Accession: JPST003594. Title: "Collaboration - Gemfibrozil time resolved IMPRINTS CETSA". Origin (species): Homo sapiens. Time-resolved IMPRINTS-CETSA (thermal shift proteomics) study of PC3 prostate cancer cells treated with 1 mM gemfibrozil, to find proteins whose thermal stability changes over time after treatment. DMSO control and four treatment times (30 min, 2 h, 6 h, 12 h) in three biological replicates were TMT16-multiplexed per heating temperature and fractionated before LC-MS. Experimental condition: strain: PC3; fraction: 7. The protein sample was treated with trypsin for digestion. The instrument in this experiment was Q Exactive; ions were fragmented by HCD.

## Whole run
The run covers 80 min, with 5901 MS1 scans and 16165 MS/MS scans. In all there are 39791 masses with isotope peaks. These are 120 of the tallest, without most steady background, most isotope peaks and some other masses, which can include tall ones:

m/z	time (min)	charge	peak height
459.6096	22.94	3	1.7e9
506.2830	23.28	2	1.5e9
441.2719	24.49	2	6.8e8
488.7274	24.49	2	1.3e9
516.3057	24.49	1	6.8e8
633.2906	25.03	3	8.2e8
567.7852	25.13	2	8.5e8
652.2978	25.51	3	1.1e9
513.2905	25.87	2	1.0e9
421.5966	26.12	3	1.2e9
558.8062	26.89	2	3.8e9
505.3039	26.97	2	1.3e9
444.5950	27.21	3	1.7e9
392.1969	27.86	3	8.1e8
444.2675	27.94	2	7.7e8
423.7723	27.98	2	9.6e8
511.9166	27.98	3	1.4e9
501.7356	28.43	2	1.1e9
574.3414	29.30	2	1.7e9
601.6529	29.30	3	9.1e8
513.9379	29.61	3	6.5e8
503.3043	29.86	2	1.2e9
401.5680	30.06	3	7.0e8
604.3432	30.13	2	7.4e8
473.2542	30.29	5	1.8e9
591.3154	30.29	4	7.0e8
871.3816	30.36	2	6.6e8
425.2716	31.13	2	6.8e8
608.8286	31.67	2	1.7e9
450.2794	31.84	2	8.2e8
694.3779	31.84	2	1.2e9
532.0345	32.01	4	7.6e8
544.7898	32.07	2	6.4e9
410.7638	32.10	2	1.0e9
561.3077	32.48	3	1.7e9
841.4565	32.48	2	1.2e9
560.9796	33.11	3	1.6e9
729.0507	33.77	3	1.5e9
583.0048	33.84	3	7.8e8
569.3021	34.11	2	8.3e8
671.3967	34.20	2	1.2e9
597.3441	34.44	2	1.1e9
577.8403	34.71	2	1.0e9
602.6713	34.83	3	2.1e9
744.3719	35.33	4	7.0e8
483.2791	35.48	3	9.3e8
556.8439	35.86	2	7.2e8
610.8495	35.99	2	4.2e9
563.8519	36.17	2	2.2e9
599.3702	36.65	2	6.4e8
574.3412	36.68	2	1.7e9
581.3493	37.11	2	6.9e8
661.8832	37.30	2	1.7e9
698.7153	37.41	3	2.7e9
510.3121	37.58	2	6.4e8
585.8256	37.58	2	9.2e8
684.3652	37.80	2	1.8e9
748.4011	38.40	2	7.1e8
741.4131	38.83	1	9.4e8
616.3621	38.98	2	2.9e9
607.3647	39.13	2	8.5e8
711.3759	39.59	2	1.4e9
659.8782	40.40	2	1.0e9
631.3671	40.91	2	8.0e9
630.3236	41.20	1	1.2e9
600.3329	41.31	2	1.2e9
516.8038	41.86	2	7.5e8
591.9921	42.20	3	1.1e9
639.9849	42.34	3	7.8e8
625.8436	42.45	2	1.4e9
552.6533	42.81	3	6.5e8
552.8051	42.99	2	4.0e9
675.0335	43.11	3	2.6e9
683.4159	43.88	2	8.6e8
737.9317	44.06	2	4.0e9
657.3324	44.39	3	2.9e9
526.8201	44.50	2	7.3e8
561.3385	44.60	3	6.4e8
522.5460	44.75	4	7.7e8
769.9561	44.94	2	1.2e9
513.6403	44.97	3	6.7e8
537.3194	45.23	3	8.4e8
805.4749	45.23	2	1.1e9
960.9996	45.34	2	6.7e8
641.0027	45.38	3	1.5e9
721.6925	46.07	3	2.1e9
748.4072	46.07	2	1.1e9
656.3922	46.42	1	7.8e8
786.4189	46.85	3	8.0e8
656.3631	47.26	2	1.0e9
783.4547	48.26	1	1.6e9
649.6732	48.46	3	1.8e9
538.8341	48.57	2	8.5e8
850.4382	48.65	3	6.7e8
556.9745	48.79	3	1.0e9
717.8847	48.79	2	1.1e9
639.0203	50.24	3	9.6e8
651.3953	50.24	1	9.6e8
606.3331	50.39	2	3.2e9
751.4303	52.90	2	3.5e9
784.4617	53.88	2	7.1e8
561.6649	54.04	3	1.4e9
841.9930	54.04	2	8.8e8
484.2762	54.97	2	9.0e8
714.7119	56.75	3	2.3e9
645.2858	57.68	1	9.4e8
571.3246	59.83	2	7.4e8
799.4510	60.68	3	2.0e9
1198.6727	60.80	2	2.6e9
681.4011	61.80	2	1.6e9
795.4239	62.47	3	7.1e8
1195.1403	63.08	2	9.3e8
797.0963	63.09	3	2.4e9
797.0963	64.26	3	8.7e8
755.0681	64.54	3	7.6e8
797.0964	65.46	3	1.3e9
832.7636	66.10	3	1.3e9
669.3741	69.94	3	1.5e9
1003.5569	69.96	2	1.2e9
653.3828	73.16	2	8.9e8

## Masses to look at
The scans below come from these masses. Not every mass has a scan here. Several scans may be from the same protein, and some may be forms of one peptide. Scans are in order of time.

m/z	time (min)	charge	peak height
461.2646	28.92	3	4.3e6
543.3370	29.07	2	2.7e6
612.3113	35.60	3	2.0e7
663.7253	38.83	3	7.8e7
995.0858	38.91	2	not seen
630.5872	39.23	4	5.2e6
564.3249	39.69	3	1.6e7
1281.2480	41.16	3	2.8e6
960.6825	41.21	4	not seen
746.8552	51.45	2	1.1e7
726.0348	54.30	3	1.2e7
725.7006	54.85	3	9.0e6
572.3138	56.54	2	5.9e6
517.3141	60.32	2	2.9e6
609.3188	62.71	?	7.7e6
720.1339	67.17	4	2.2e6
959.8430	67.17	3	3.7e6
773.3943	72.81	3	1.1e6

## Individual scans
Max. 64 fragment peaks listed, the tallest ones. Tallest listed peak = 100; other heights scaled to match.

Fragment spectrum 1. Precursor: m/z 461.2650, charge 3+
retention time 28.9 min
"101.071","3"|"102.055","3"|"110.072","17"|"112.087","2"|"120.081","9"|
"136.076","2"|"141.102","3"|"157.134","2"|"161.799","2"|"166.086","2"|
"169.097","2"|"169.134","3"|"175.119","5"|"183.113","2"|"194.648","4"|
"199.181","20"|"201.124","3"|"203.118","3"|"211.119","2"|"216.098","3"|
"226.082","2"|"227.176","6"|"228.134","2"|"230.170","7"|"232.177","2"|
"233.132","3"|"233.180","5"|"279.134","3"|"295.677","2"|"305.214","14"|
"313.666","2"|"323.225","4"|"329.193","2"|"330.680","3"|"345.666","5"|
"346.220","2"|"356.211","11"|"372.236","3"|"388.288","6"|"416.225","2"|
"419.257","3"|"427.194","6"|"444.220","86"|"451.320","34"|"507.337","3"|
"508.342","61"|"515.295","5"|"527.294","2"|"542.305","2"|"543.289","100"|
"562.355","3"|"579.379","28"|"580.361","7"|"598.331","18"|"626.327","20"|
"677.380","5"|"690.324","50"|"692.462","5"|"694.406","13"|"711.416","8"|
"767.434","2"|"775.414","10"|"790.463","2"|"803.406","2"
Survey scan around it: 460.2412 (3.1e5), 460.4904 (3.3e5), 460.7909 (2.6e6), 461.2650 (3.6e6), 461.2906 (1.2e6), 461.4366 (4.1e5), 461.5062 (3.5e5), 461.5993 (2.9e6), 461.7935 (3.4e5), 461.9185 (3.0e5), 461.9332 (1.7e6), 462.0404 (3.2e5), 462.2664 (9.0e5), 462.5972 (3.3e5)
Sequences that fit:
- RATDVM(ox)IAGK(tmtpro) (99%)
Source protein: Adenosylhomocysteinase (AHCY, P23526)
Peak annotations:
mz,ion
451.320,y1
508.342,y2
579.379,y3
692.462,y4
329.193,b3
444.220,b4
543.289,b5
690.324,b6
345.666,b6 2+
803.406,b7
562.355,y3-NH3
211.119,b2-NH3
427.194,b4-NH3
626.327,b6-CH4SO
416.225,a4
515.295,a5
775.414,a7
112.087,immonium R-NH3
305.214,whole tag

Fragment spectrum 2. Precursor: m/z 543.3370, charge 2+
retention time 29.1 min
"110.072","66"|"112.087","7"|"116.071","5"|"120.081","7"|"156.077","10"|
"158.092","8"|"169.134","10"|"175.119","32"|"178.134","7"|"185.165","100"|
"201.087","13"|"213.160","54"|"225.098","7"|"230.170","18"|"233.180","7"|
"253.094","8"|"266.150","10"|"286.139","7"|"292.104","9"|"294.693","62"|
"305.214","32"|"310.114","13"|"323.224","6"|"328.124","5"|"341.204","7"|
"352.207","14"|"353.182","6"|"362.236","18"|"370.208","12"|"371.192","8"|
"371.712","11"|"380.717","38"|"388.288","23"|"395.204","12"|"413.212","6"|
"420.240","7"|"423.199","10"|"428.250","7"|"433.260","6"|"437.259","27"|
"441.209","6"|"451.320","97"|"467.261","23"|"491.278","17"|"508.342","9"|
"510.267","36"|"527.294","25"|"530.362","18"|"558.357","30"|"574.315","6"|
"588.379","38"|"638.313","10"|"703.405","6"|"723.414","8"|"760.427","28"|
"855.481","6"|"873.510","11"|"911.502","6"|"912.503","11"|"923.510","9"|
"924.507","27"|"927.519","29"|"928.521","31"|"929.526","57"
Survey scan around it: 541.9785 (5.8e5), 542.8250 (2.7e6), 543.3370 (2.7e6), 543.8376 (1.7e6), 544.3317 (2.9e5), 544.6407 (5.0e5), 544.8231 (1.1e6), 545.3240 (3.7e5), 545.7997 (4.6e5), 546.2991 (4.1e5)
Sequences that fit: unidentified

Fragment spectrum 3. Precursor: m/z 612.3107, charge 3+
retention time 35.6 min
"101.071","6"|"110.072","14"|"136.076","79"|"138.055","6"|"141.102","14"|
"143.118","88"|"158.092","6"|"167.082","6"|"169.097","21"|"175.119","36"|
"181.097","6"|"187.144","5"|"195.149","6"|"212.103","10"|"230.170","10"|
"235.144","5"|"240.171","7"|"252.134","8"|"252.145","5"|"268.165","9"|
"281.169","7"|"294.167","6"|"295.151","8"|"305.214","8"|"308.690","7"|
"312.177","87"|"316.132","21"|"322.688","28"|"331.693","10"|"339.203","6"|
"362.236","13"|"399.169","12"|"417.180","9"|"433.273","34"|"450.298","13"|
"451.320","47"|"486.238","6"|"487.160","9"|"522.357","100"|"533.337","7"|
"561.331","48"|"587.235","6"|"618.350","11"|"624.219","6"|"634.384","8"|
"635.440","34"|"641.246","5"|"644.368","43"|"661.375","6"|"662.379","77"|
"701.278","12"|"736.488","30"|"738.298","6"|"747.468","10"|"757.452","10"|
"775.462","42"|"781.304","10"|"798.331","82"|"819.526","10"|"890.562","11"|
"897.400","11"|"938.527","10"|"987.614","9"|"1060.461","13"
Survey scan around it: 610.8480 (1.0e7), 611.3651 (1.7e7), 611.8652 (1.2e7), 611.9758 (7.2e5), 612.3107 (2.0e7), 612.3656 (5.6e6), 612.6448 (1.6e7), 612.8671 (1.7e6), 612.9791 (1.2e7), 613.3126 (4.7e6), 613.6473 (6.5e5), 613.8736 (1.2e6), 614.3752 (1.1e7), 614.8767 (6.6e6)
Sequences that fit:
- (tmtpro)-GAQTLYVPNC(cam)DHR (99%)
Source protein: Insulin-like growth factor-binding protein 6 (IGFBP6, P24592)
Peak annotations:
mz,ion
175.119,y1
312.177,y2
587.235,y4
701.278,y5
798.331,y6
897.400,y7
1060.461,y8
362.236,b1
433.273,b2
561.331,b3
662.379,b4
775.462,b5
938.527,b6
158.092,y1-NH3
294.167,y2-H2O
295.151,y2-NH3
781.304,y6-NH3
644.368,b4-H2O
757.452,b5-H2O
533.337,a3
634.384,a4
747.468,a5
212.103,int. PN
487.160,int. PNC(cam)D
624.219,int. PNC(cam)DH
101.071,immonium Q
110.072,immonium H
136.076,immonium Y
305.214,whole tag

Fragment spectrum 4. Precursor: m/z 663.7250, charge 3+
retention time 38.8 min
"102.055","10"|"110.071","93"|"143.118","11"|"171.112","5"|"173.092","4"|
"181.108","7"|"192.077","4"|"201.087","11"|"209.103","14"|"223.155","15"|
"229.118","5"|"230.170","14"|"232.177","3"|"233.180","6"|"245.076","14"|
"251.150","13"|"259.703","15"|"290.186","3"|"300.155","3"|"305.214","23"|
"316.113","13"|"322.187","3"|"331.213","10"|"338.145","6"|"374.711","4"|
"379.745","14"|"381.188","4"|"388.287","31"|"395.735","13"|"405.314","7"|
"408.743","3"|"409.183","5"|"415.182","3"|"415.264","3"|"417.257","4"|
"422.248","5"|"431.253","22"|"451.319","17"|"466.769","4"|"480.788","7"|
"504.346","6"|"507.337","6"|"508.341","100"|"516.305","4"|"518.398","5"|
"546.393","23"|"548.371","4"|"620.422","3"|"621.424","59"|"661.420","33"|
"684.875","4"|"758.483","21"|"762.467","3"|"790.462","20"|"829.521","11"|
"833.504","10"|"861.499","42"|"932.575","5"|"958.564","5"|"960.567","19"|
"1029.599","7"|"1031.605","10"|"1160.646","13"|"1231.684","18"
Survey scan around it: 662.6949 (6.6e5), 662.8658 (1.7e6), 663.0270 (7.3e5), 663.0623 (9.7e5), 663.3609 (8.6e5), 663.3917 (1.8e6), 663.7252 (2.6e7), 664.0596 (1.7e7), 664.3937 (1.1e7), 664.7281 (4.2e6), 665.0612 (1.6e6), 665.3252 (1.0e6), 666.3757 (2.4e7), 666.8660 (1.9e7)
Sequences that fit:
- K(tmtpro)LDEAVAEAHLGK(tmtpro) (70%)
- (tmtpro)-KLDEAVAEAHLGK(tmtpro) (25%)
The doubt is over which residue is modified.
Source protein: Adenosylhomocysteinase (AHCY, P23526)
Peak annotations for the leading candidate:
mz,ion
451.319,y1
508.341,y2
621.424,y3
758.483,y4
379.745,y4 2+
829.521,y5
415.264,y5 2+
958.564,y6
1029.599,y7
546.393,b2
661.420,b3
331.213,b3 2+
790.462,b4
395.735,b4 2+
861.499,b5
431.253,b5 2+
960.567,b6
480.788,b6 2+
1031.605,b7
516.305,b7 2+
1160.646,b8
1231.684,b9
684.875,b10 2+
422.248,b5-H2O 2+
405.314,a1
518.398,a2
762.467,a4
833.504,a5
932.575,a6
143.118,int. AV-CO
171.112,int. AV
173.092,int. EA-CO
181.108,int. AH-CO
201.087,int. EA
209.103,int. AH
223.155,int. HL-CO
229.118,int. LD
245.076,int. DE
251.150,int. HL
300.155,int. EAV
316.113,int. DEA
322.187,int. AHL
338.145,int. EAH
409.183,int. AEAH
415.182,int. DEAV
102.055,immonium E
110.071,immonium H
305.214,whole tag

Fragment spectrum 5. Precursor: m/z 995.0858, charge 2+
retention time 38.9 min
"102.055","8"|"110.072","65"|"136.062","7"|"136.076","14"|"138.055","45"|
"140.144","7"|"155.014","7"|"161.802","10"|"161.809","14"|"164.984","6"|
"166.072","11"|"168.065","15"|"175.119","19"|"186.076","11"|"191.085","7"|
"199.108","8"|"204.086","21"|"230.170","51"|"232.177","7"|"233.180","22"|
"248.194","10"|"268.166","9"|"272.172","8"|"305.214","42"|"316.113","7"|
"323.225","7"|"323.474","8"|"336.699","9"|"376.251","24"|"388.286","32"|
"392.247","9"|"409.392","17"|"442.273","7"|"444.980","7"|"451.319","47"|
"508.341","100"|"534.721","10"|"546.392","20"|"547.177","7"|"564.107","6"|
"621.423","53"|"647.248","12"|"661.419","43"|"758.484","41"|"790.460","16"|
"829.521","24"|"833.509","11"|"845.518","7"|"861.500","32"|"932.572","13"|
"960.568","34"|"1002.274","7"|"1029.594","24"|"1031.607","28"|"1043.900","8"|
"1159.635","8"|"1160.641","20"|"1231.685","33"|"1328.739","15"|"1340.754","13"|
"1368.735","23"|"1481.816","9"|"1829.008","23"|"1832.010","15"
Sequences that fit:
- K(tmtpro)LDEAVAEAHLGK(tmtpro) (95%)
Source protein: Adenosylhomocysteinase (AHCY, P23526)
Peak annotations:
mz,ion
451.319,y1
508.341,y2
621.423,y3
758.484,y4
829.521,y5
1029.594,y7
1328.739,y10
546.392,b2
661.419,b3
790.460,b4
861.500,b5
960.568,b6
1031.607,b7
1160.641,b8
1231.685,b9
1368.735,b10
1481.816,b11
833.509,a5
932.572,a6
1340.754,a10
316.113,int. DEA
102.055,immonium E
110.072,immonium H
305.214,whole tag

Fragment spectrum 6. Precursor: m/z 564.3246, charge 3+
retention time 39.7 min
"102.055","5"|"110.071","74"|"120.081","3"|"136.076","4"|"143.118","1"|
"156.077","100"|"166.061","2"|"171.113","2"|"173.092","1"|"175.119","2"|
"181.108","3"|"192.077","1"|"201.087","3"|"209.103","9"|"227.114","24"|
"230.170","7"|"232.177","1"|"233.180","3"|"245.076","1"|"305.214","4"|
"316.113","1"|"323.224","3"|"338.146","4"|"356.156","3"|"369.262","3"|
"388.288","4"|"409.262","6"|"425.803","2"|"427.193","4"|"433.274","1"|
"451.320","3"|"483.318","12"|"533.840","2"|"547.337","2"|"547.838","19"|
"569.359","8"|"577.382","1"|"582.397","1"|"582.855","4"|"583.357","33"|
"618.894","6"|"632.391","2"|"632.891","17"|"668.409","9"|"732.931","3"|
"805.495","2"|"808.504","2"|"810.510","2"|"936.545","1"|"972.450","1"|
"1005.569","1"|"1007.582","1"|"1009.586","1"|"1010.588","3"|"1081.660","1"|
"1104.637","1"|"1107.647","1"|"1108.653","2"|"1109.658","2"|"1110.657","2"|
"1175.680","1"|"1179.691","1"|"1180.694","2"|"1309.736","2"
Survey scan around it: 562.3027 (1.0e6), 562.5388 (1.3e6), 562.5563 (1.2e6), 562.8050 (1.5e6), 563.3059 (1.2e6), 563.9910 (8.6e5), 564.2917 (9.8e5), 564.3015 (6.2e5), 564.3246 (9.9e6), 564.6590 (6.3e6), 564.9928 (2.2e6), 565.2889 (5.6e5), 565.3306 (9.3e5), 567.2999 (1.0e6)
Sequences that fit:
- (tmtpro)-K(tmtpro)LDEAVAEAH (99%)
Source protein: Adenosylhomocysteinase (AHCY, P23526)
Peak annotations:
mz,ion
156.077,y1
227.114,y2
356.156,y3
427.193,y4
369.262,b1 2+
425.803,b2 2+
483.318,b3 2+
547.838,b4 2+
583.357,b5 2+
632.891,b6 2+
668.409,b7 2+
732.931,b8 2+
209.103,y2-H2O
338.146,y3-H2O
143.118,int. AV-CO
171.113,int. AV
173.092,int. EA-CO
201.087,int. EA
245.076,int. DE
316.113,int. DEA
102.055,immonium E
110.071,immonium H
305.214,whole tag

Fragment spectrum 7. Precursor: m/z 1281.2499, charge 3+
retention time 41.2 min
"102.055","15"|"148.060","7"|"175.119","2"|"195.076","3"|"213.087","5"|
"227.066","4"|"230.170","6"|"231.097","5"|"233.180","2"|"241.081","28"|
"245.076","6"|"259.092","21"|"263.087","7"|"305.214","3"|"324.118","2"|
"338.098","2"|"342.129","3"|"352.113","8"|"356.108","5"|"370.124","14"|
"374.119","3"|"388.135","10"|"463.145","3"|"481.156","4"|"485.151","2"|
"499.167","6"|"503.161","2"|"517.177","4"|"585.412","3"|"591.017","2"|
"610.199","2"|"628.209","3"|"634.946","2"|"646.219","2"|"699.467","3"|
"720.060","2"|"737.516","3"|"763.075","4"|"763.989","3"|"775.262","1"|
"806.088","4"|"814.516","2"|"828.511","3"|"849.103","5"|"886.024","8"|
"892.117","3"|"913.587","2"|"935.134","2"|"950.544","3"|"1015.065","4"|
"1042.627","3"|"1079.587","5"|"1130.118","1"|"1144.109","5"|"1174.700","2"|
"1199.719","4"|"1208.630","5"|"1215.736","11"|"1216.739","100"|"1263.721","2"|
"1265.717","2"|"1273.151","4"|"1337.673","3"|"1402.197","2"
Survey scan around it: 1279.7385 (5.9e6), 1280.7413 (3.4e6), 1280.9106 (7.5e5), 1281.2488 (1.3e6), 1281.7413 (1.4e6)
Sequences that fit:
- (tmtpro)-K(tmtpro)K(tmtpro)VEEEDEEEEEEEEEEEEEEDE with an M+2 precursor (99%)
Source protein: High mobility group protein B3 (HMGB3, O15347)
Peak annotations:
mz,ion
148.060,y1
263.087,y2
737.516,b1
585.412,b2 2+
634.946,b3 2+
699.467,b4 2+
763.989,b5 2+
828.511,b6 2+
886.024,b7 2+
950.544,b8 2+
1015.065,b9 2+
1079.587,b10 2+
1144.109,b11 2+
1208.630,b12 2+
1273.151,b13 2+
1337.673,b14 2+
1402.197,b15 2+
245.076,y2-H2O
374.119,y3-H2O
503.161,y4-H2O
370.124,int. EEE-H2O
388.135,int. EEE
517.177,int. EEEE
102.055,immonium E
305.214,whole tag

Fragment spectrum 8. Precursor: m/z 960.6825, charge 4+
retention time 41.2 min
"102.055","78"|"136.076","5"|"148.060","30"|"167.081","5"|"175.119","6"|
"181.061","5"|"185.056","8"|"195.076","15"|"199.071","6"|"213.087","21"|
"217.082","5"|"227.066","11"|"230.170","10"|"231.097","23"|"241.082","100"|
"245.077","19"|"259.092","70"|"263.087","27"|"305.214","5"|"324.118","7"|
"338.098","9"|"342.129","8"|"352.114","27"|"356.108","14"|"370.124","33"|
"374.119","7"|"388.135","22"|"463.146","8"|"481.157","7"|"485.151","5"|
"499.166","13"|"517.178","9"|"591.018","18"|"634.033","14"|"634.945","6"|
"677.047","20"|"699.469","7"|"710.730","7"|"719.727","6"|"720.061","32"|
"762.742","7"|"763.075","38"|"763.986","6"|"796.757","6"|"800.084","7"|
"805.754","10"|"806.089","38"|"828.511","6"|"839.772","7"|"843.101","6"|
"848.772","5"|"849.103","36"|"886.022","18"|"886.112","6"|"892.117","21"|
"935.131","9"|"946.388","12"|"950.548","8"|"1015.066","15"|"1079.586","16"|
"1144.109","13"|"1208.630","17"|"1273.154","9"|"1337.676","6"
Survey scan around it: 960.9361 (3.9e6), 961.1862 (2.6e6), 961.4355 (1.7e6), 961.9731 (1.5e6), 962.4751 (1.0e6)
Sequences that fit:
- (tmtpro)-K(tmtpro)K(tmtpro)VEEEDEEEEEEEEEEEEEEDE (99%)
Source protein: High mobility group protein B3 (HMGB3, O15347)
Peak annotations:
mz,ion
148.060,y1
263.087,y2
634.945,b3 2+
699.469,b4 2+
763.986,b5 2+
828.511,b6 2+
886.022,b7 2+
591.018,b7 3+
950.548,b8 2+
634.033,b8 3+
1015.066,b9 2+
677.047,b9 3+
1079.586,b10 2+
720.061,b10 3+
1144.109,b11 2+
763.075,b11 3+
1208.630,b12 2+
806.089,b12 3+
1273.154,b13 2+
849.103,b13 3+
1337.676,b14 2+
892.117,b14 3+
935.131,b15 3+
245.077,y2-H2O
374.119,y3-H2O
231.097,int. EE-CO
241.082,int. EE-H2O
259.092,int. EE
370.124,int. EEE-H2O
388.135,int. EEE
517.178,int. EEEE
102.055,immonium E
305.214,whole tag

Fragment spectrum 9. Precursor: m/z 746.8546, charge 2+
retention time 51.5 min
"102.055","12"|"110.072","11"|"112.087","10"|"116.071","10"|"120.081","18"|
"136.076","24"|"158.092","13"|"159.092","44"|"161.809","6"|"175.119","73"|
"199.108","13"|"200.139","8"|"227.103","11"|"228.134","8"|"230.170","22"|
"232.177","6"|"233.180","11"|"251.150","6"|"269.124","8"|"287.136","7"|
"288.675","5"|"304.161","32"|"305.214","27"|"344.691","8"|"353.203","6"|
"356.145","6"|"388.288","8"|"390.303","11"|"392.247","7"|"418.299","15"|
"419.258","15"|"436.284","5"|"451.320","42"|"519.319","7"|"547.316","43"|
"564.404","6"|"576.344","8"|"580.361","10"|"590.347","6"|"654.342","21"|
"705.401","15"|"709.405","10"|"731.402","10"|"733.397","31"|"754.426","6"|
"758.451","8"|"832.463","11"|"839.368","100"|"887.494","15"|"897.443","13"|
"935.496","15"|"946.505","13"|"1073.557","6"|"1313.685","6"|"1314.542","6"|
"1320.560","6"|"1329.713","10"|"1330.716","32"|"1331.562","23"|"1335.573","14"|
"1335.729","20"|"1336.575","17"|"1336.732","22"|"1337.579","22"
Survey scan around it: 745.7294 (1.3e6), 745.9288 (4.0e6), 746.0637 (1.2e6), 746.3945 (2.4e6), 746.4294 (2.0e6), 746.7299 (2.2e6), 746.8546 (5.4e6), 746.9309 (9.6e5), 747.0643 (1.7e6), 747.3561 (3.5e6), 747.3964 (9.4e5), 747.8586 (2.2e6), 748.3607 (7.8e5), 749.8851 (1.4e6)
Sequences that fit:
- (tmtpro)-SFDWGYEER (99%)
Source protein: Negative elongation factor E (NELFE, P18615)
Peak annotations:
mz,ion
175.119,y1
304.161,y2
839.368,y6
392.247,b1
654.342,b3
897.443,b5
158.092,y1-NH3
287.136,y2-NH3
102.055,immonium E
112.087,immonium R-NH3
120.081,immonium F
136.076,immonium Y
159.092,immonium W
305.214,whole tag

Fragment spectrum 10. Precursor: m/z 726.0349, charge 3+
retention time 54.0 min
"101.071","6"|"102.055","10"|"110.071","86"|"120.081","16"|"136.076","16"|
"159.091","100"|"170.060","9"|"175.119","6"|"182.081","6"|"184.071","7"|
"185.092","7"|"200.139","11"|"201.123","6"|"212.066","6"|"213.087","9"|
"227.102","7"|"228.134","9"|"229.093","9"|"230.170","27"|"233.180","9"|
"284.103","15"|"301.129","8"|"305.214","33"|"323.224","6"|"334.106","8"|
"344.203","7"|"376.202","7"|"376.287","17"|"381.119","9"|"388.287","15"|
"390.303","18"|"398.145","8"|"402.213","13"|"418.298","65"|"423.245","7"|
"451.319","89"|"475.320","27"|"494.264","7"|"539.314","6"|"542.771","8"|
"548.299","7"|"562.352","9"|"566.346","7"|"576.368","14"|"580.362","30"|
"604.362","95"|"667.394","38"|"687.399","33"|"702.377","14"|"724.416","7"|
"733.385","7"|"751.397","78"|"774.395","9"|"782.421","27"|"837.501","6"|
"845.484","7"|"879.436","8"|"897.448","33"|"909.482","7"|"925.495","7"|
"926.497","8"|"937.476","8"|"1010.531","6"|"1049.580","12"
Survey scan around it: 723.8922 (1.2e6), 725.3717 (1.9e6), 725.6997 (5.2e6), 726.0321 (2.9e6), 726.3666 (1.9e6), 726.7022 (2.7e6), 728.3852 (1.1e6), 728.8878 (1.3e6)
Sequences that fit:
- (tmtpro)-LGEM(ox)WNNLN(deam)DSEK(tmtpro) with an M+1 precursor (90%)
Source protein: High mobility group protein B3 (HMGB3, O15347)
Peak annotations:
mz,ion
451.319,y1
580.362,y2
667.394,y3
782.421,y4
897.448,y5
1010.531,y6
418.298,b1
475.320,b2
604.362,b3
751.397,b4
937.476,b5
562.352,y2-H2O
879.436,y5-H2O
687.399,b4-CH4SO
733.385,b4-H2O
390.303,a1
576.368,a3
909.482,a5
200.139,int. NL-CO
228.134,int. NL
229.093,int. NN
301.129,int. WN
334.106,int. GEM(ox)
102.055,immonium E
159.091,immonium W
305.214,whole tag

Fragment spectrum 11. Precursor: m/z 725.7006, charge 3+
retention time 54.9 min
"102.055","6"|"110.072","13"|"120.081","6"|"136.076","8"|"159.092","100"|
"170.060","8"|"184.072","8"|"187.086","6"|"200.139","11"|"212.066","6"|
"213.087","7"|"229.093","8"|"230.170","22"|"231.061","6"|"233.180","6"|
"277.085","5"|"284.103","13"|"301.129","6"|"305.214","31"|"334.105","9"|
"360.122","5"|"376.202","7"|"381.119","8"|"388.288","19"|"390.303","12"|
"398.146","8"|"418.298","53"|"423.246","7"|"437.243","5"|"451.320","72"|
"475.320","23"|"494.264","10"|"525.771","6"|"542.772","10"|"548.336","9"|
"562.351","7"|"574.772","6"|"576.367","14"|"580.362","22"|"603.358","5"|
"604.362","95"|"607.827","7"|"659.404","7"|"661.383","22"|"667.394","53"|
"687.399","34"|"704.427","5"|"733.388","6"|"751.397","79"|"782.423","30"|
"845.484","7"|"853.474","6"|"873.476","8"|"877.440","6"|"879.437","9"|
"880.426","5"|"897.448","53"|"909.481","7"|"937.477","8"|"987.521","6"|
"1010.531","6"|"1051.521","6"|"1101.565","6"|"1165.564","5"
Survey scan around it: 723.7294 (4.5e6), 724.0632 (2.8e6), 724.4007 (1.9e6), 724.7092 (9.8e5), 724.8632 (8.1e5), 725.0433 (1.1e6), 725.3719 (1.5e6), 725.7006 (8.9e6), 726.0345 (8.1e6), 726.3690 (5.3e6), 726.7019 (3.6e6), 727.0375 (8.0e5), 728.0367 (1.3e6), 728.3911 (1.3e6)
Sequences that fit:
- (tmtpro)-LGEM(ox)WNNLN(deam)DSEK(tmtpro) (99%)
Source protein: High mobility group protein B3 (HMGB3, O15347)
Peak annotations:
mz,ion
451.320,y1
580.362,y2
667.394,y3
782.423,y4
897.448,y5
1010.531,y6
418.298,b1
475.320,b2
604.362,b3
751.397,b4
937.477,b5
1051.521,b6
1165.564,b7
562.351,y2-H2O
879.437,y5-H2O
880.426,y5-NH3
687.399,b4-CH4SO
733.388,b4-H2O
873.476,b5-CH4SO
987.521,b6-CH4SO
1101.565,b7-CH4SO
390.303,a1
576.367,a3
909.481,a5
229.093,int. NN
231.061,int. N(deam)D
277.085,int. EM(ox)
301.129,int. WN
334.105,int. GEM(ox)
102.055,immonium E
159.092,immonium W
305.214,whole tag

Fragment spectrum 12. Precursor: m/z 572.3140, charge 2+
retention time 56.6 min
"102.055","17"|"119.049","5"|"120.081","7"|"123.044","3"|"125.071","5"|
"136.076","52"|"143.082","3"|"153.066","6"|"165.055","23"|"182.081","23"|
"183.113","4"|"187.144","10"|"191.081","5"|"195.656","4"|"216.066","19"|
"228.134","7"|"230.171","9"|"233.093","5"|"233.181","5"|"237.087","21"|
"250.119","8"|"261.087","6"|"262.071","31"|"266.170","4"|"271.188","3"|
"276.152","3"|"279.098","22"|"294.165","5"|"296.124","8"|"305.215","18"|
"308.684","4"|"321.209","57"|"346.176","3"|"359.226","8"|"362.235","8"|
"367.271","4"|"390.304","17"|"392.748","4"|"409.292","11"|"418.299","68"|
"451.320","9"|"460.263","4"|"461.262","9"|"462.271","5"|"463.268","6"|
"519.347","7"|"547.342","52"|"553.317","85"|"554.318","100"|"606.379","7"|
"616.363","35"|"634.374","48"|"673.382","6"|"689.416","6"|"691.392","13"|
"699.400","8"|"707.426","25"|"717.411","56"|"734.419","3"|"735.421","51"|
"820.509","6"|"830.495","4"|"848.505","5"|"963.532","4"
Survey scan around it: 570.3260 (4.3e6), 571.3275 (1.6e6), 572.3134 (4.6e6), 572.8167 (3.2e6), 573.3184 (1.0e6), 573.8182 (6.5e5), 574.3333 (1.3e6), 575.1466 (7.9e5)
Sequences that fit:
- (tmtpro)-LESTLNY (99%)
Source protein: Coatomer subunit beta' (COPB2, P35606)
Peak annotations:
mz,ion
182.081,y1
296.124,y2
418.299,b1
547.342,b2
634.374,b3
735.421,b4
848.505,b5
279.098,y2-NH3
616.363,b3-H2O
717.411,b4-H2O
830.495,b5-H2O
390.304,a1
519.347,a2
606.379,a3
707.426,a4
820.509,a5
228.134,int. LN
102.055,immonium E
136.076,immonium Y
305.215,whole tag

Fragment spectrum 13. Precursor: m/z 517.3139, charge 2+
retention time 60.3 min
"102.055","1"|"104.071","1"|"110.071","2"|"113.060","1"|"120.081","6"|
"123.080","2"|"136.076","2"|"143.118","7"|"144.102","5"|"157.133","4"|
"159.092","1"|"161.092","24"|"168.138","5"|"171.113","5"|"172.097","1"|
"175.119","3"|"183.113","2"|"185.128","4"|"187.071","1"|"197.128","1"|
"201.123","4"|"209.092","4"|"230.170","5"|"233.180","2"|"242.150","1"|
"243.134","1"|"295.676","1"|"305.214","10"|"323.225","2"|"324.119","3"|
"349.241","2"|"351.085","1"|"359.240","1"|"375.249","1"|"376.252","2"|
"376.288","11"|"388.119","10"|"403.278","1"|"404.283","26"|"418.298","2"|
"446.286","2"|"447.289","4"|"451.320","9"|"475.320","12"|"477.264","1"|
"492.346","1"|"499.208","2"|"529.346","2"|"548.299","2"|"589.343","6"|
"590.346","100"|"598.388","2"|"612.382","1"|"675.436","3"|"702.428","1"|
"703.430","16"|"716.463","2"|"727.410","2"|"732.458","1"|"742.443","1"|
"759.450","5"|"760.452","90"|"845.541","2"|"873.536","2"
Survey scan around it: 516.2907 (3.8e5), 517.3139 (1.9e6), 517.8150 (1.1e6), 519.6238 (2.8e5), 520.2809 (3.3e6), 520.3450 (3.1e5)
Sequences that fit:
- (tmtpro)-VADIGLAA (98%)
Source protein: Adenosylhomocysteinase (AHCY, P23526)
Peak annotations:
mz,ion
161.092,y2
404.283,b1
475.320,b2
590.346,b3
703.430,b4
760.452,b5
873.536,b6
742.443,b5-H2O
376.288,a1
675.436,a4
732.458,a5
845.541,a6
143.118,int. IG-CO
157.133,int. LA-CO
171.113,int. IG
185.128,int. LA
187.071,int. AD
242.150,int. GLA
305.214,whole tag

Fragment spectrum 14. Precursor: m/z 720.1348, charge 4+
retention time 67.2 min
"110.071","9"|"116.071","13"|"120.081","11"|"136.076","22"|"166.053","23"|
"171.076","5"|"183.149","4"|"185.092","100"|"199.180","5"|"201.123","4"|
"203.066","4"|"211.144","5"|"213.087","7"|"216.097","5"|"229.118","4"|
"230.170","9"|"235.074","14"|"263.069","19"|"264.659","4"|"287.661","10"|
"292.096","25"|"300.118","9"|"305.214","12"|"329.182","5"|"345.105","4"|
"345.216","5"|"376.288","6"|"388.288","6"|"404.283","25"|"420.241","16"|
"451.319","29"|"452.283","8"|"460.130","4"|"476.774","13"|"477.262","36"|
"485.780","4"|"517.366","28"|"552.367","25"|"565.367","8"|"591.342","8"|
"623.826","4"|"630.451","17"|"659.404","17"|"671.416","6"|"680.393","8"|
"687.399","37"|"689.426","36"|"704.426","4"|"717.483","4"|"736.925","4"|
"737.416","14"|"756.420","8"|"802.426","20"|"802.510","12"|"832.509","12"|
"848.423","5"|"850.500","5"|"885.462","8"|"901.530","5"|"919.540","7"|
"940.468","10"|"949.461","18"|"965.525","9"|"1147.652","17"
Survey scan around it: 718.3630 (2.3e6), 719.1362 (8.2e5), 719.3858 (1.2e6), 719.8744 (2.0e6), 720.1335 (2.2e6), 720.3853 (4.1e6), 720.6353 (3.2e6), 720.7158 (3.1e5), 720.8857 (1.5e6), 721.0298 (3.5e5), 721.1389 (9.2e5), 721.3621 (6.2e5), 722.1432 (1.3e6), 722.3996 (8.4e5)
Sequences that fit:
- (tmtpro)-DGPLN(deam)M(ox)ILDDGGDLTNLIHTK(tmtpro) (95%)
Source protein: Adenosylhomocysteinase (AHCY, P23526)
Peak annotations:
mz,ion
451.319,y1
552.367,y2
689.426,y3
345.216,y3 2+
802.510,y4
736.925,y11 2+
420.241,b1
477.262,b2
687.399,b4
802.426,b5
949.461,b6
671.416,y3-H2O
885.462,b6-CH4SO
659.404,a4
329.182,int. LTN
345.105,int. DDGG
110.071,immonium H
305.214,whole tag

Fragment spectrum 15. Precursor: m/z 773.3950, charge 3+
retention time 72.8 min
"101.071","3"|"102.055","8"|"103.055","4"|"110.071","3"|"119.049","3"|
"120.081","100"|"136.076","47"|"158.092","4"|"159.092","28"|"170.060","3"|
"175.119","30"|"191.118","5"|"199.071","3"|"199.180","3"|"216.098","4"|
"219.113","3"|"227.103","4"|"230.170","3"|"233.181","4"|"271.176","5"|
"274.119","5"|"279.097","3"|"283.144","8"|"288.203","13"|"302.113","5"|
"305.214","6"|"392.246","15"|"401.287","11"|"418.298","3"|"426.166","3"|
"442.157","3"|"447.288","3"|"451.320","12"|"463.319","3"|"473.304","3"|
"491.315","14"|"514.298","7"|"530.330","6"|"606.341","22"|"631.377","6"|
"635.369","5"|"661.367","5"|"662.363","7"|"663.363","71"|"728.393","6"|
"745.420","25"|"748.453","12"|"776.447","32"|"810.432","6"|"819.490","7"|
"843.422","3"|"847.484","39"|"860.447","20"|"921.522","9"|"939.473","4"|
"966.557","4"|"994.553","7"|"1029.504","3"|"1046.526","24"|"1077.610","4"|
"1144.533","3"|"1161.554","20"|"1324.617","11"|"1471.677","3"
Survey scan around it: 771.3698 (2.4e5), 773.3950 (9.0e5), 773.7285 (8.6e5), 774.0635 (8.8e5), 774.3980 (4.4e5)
Sequences that fit:
- (tmtpro)-SVN(deam)GLAFYDWDNTELIR (99%)
Source protein: Coatomer subunit beta' (COPB2, P35606)
Peak annotations:
mz,ion
175.119,y1
288.203,y2
401.287,y3
530.330,y4
631.377,y5
745.420,y6
860.447,y7
1046.526,y8
1161.554,y9
1324.617,y10
1471.677,y11
392.246,b1
491.315,b2
606.341,b3
663.363,b4
776.447,b5
847.484,b6
994.553,b7
158.092,y1-NH3
271.176,y2-NH3
728.393,y6-NH3
843.422,y7-NH3
1029.504,y8-NH3
1144.533,y9-NH3
473.304,b2-H2O
463.319,a2
635.369,a4
748.453,a5
819.490,a6
966.557,a7
191.118,int. AF-CO
216.098,int. NT
219.113,int. AF
274.119,int. DW-CO
279.097,int. YD
302.113,int. DW
426.166,int. FYD
102.055,immonium E
120.081,immonium F
136.076,immonium Y
159.092,immonium W
305.214,whole tag

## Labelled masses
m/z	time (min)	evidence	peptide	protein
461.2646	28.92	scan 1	RATDVM(ox)IAGK(tmtpro)	AHCY
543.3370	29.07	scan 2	unlabelled	-
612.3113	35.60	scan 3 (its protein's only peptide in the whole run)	(tmtpro)-GAQTLYVPNC(cam)DHR	IGFBP6 (rests on one peptide)
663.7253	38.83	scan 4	K(tmtpro)LDEAVAEAHLGK(tmtpro) (site uncertain)	AHCY
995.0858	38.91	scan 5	K(tmtpro)LDEAVAEAHLGK(tmtpro)	AHCY
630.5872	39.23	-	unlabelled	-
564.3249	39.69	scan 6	(tmtpro)-K(tmtpro)LDEAVAEAH	AHCY
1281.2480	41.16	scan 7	(tmtpro)-K(tmtpro)K(tmtpro)VEEEDEEEEEEEEEEEEEEDE with an M+2 precursor	HMGB3
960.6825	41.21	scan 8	(tmtpro)-K(tmtpro)K(tmtpro)VEEEDEEEEEEEEEEEEEEDE	HMGB3
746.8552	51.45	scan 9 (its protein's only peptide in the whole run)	(tmtpro)-SFDWGYEER	NELFE (rests on one peptide)
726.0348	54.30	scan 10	(tmtpro)-LGEM(ox)WNNLN(deam)DSEK(tmtpro) with an M+1 precursor	HMGB3
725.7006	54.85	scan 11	(tmtpro)-LGEM(ox)WNNLN(deam)DSEK(tmtpro)	HMGB3
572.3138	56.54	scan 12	(tmtpro)-LESTLNY	COPB2
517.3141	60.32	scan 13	(tmtpro)-VADIGLAA	AHCY
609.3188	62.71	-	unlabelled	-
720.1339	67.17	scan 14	(tmtpro)-DGPLN(deam)M(ox)ILDDGGDLTNLIHTK(tmtpro)	AHCY
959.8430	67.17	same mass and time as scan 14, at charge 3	(tmtpro)-DGPLN(deam)M(ox)ILDDGGDLTNLIHTK(tmtpro)	AHCY
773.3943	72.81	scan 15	(tmtpro)-SVN(deam)GLAFYDWDNTELIR	COPB2

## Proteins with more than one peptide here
- Scans 1, 4, 5, 6, 13 and 14: 5 peptides of Adenosylhomocysteinase (AHCY, P23526). These scans cover residues 9-16, 122-142, 205-214 and 389-401 of its 432 residues.
- Scans 7, 8, 10 and 11: 2 peptides of High mobility group protein B3 (HMGB3, O15347). These scans cover residues 127-139 and 178-200 of its 200 residues.
- Scans 12 and 15: 2 peptides of Coatomer subunit beta' (COPB2, P35606). These scans cover residues 263-269 and 443-459 of its 906 residues.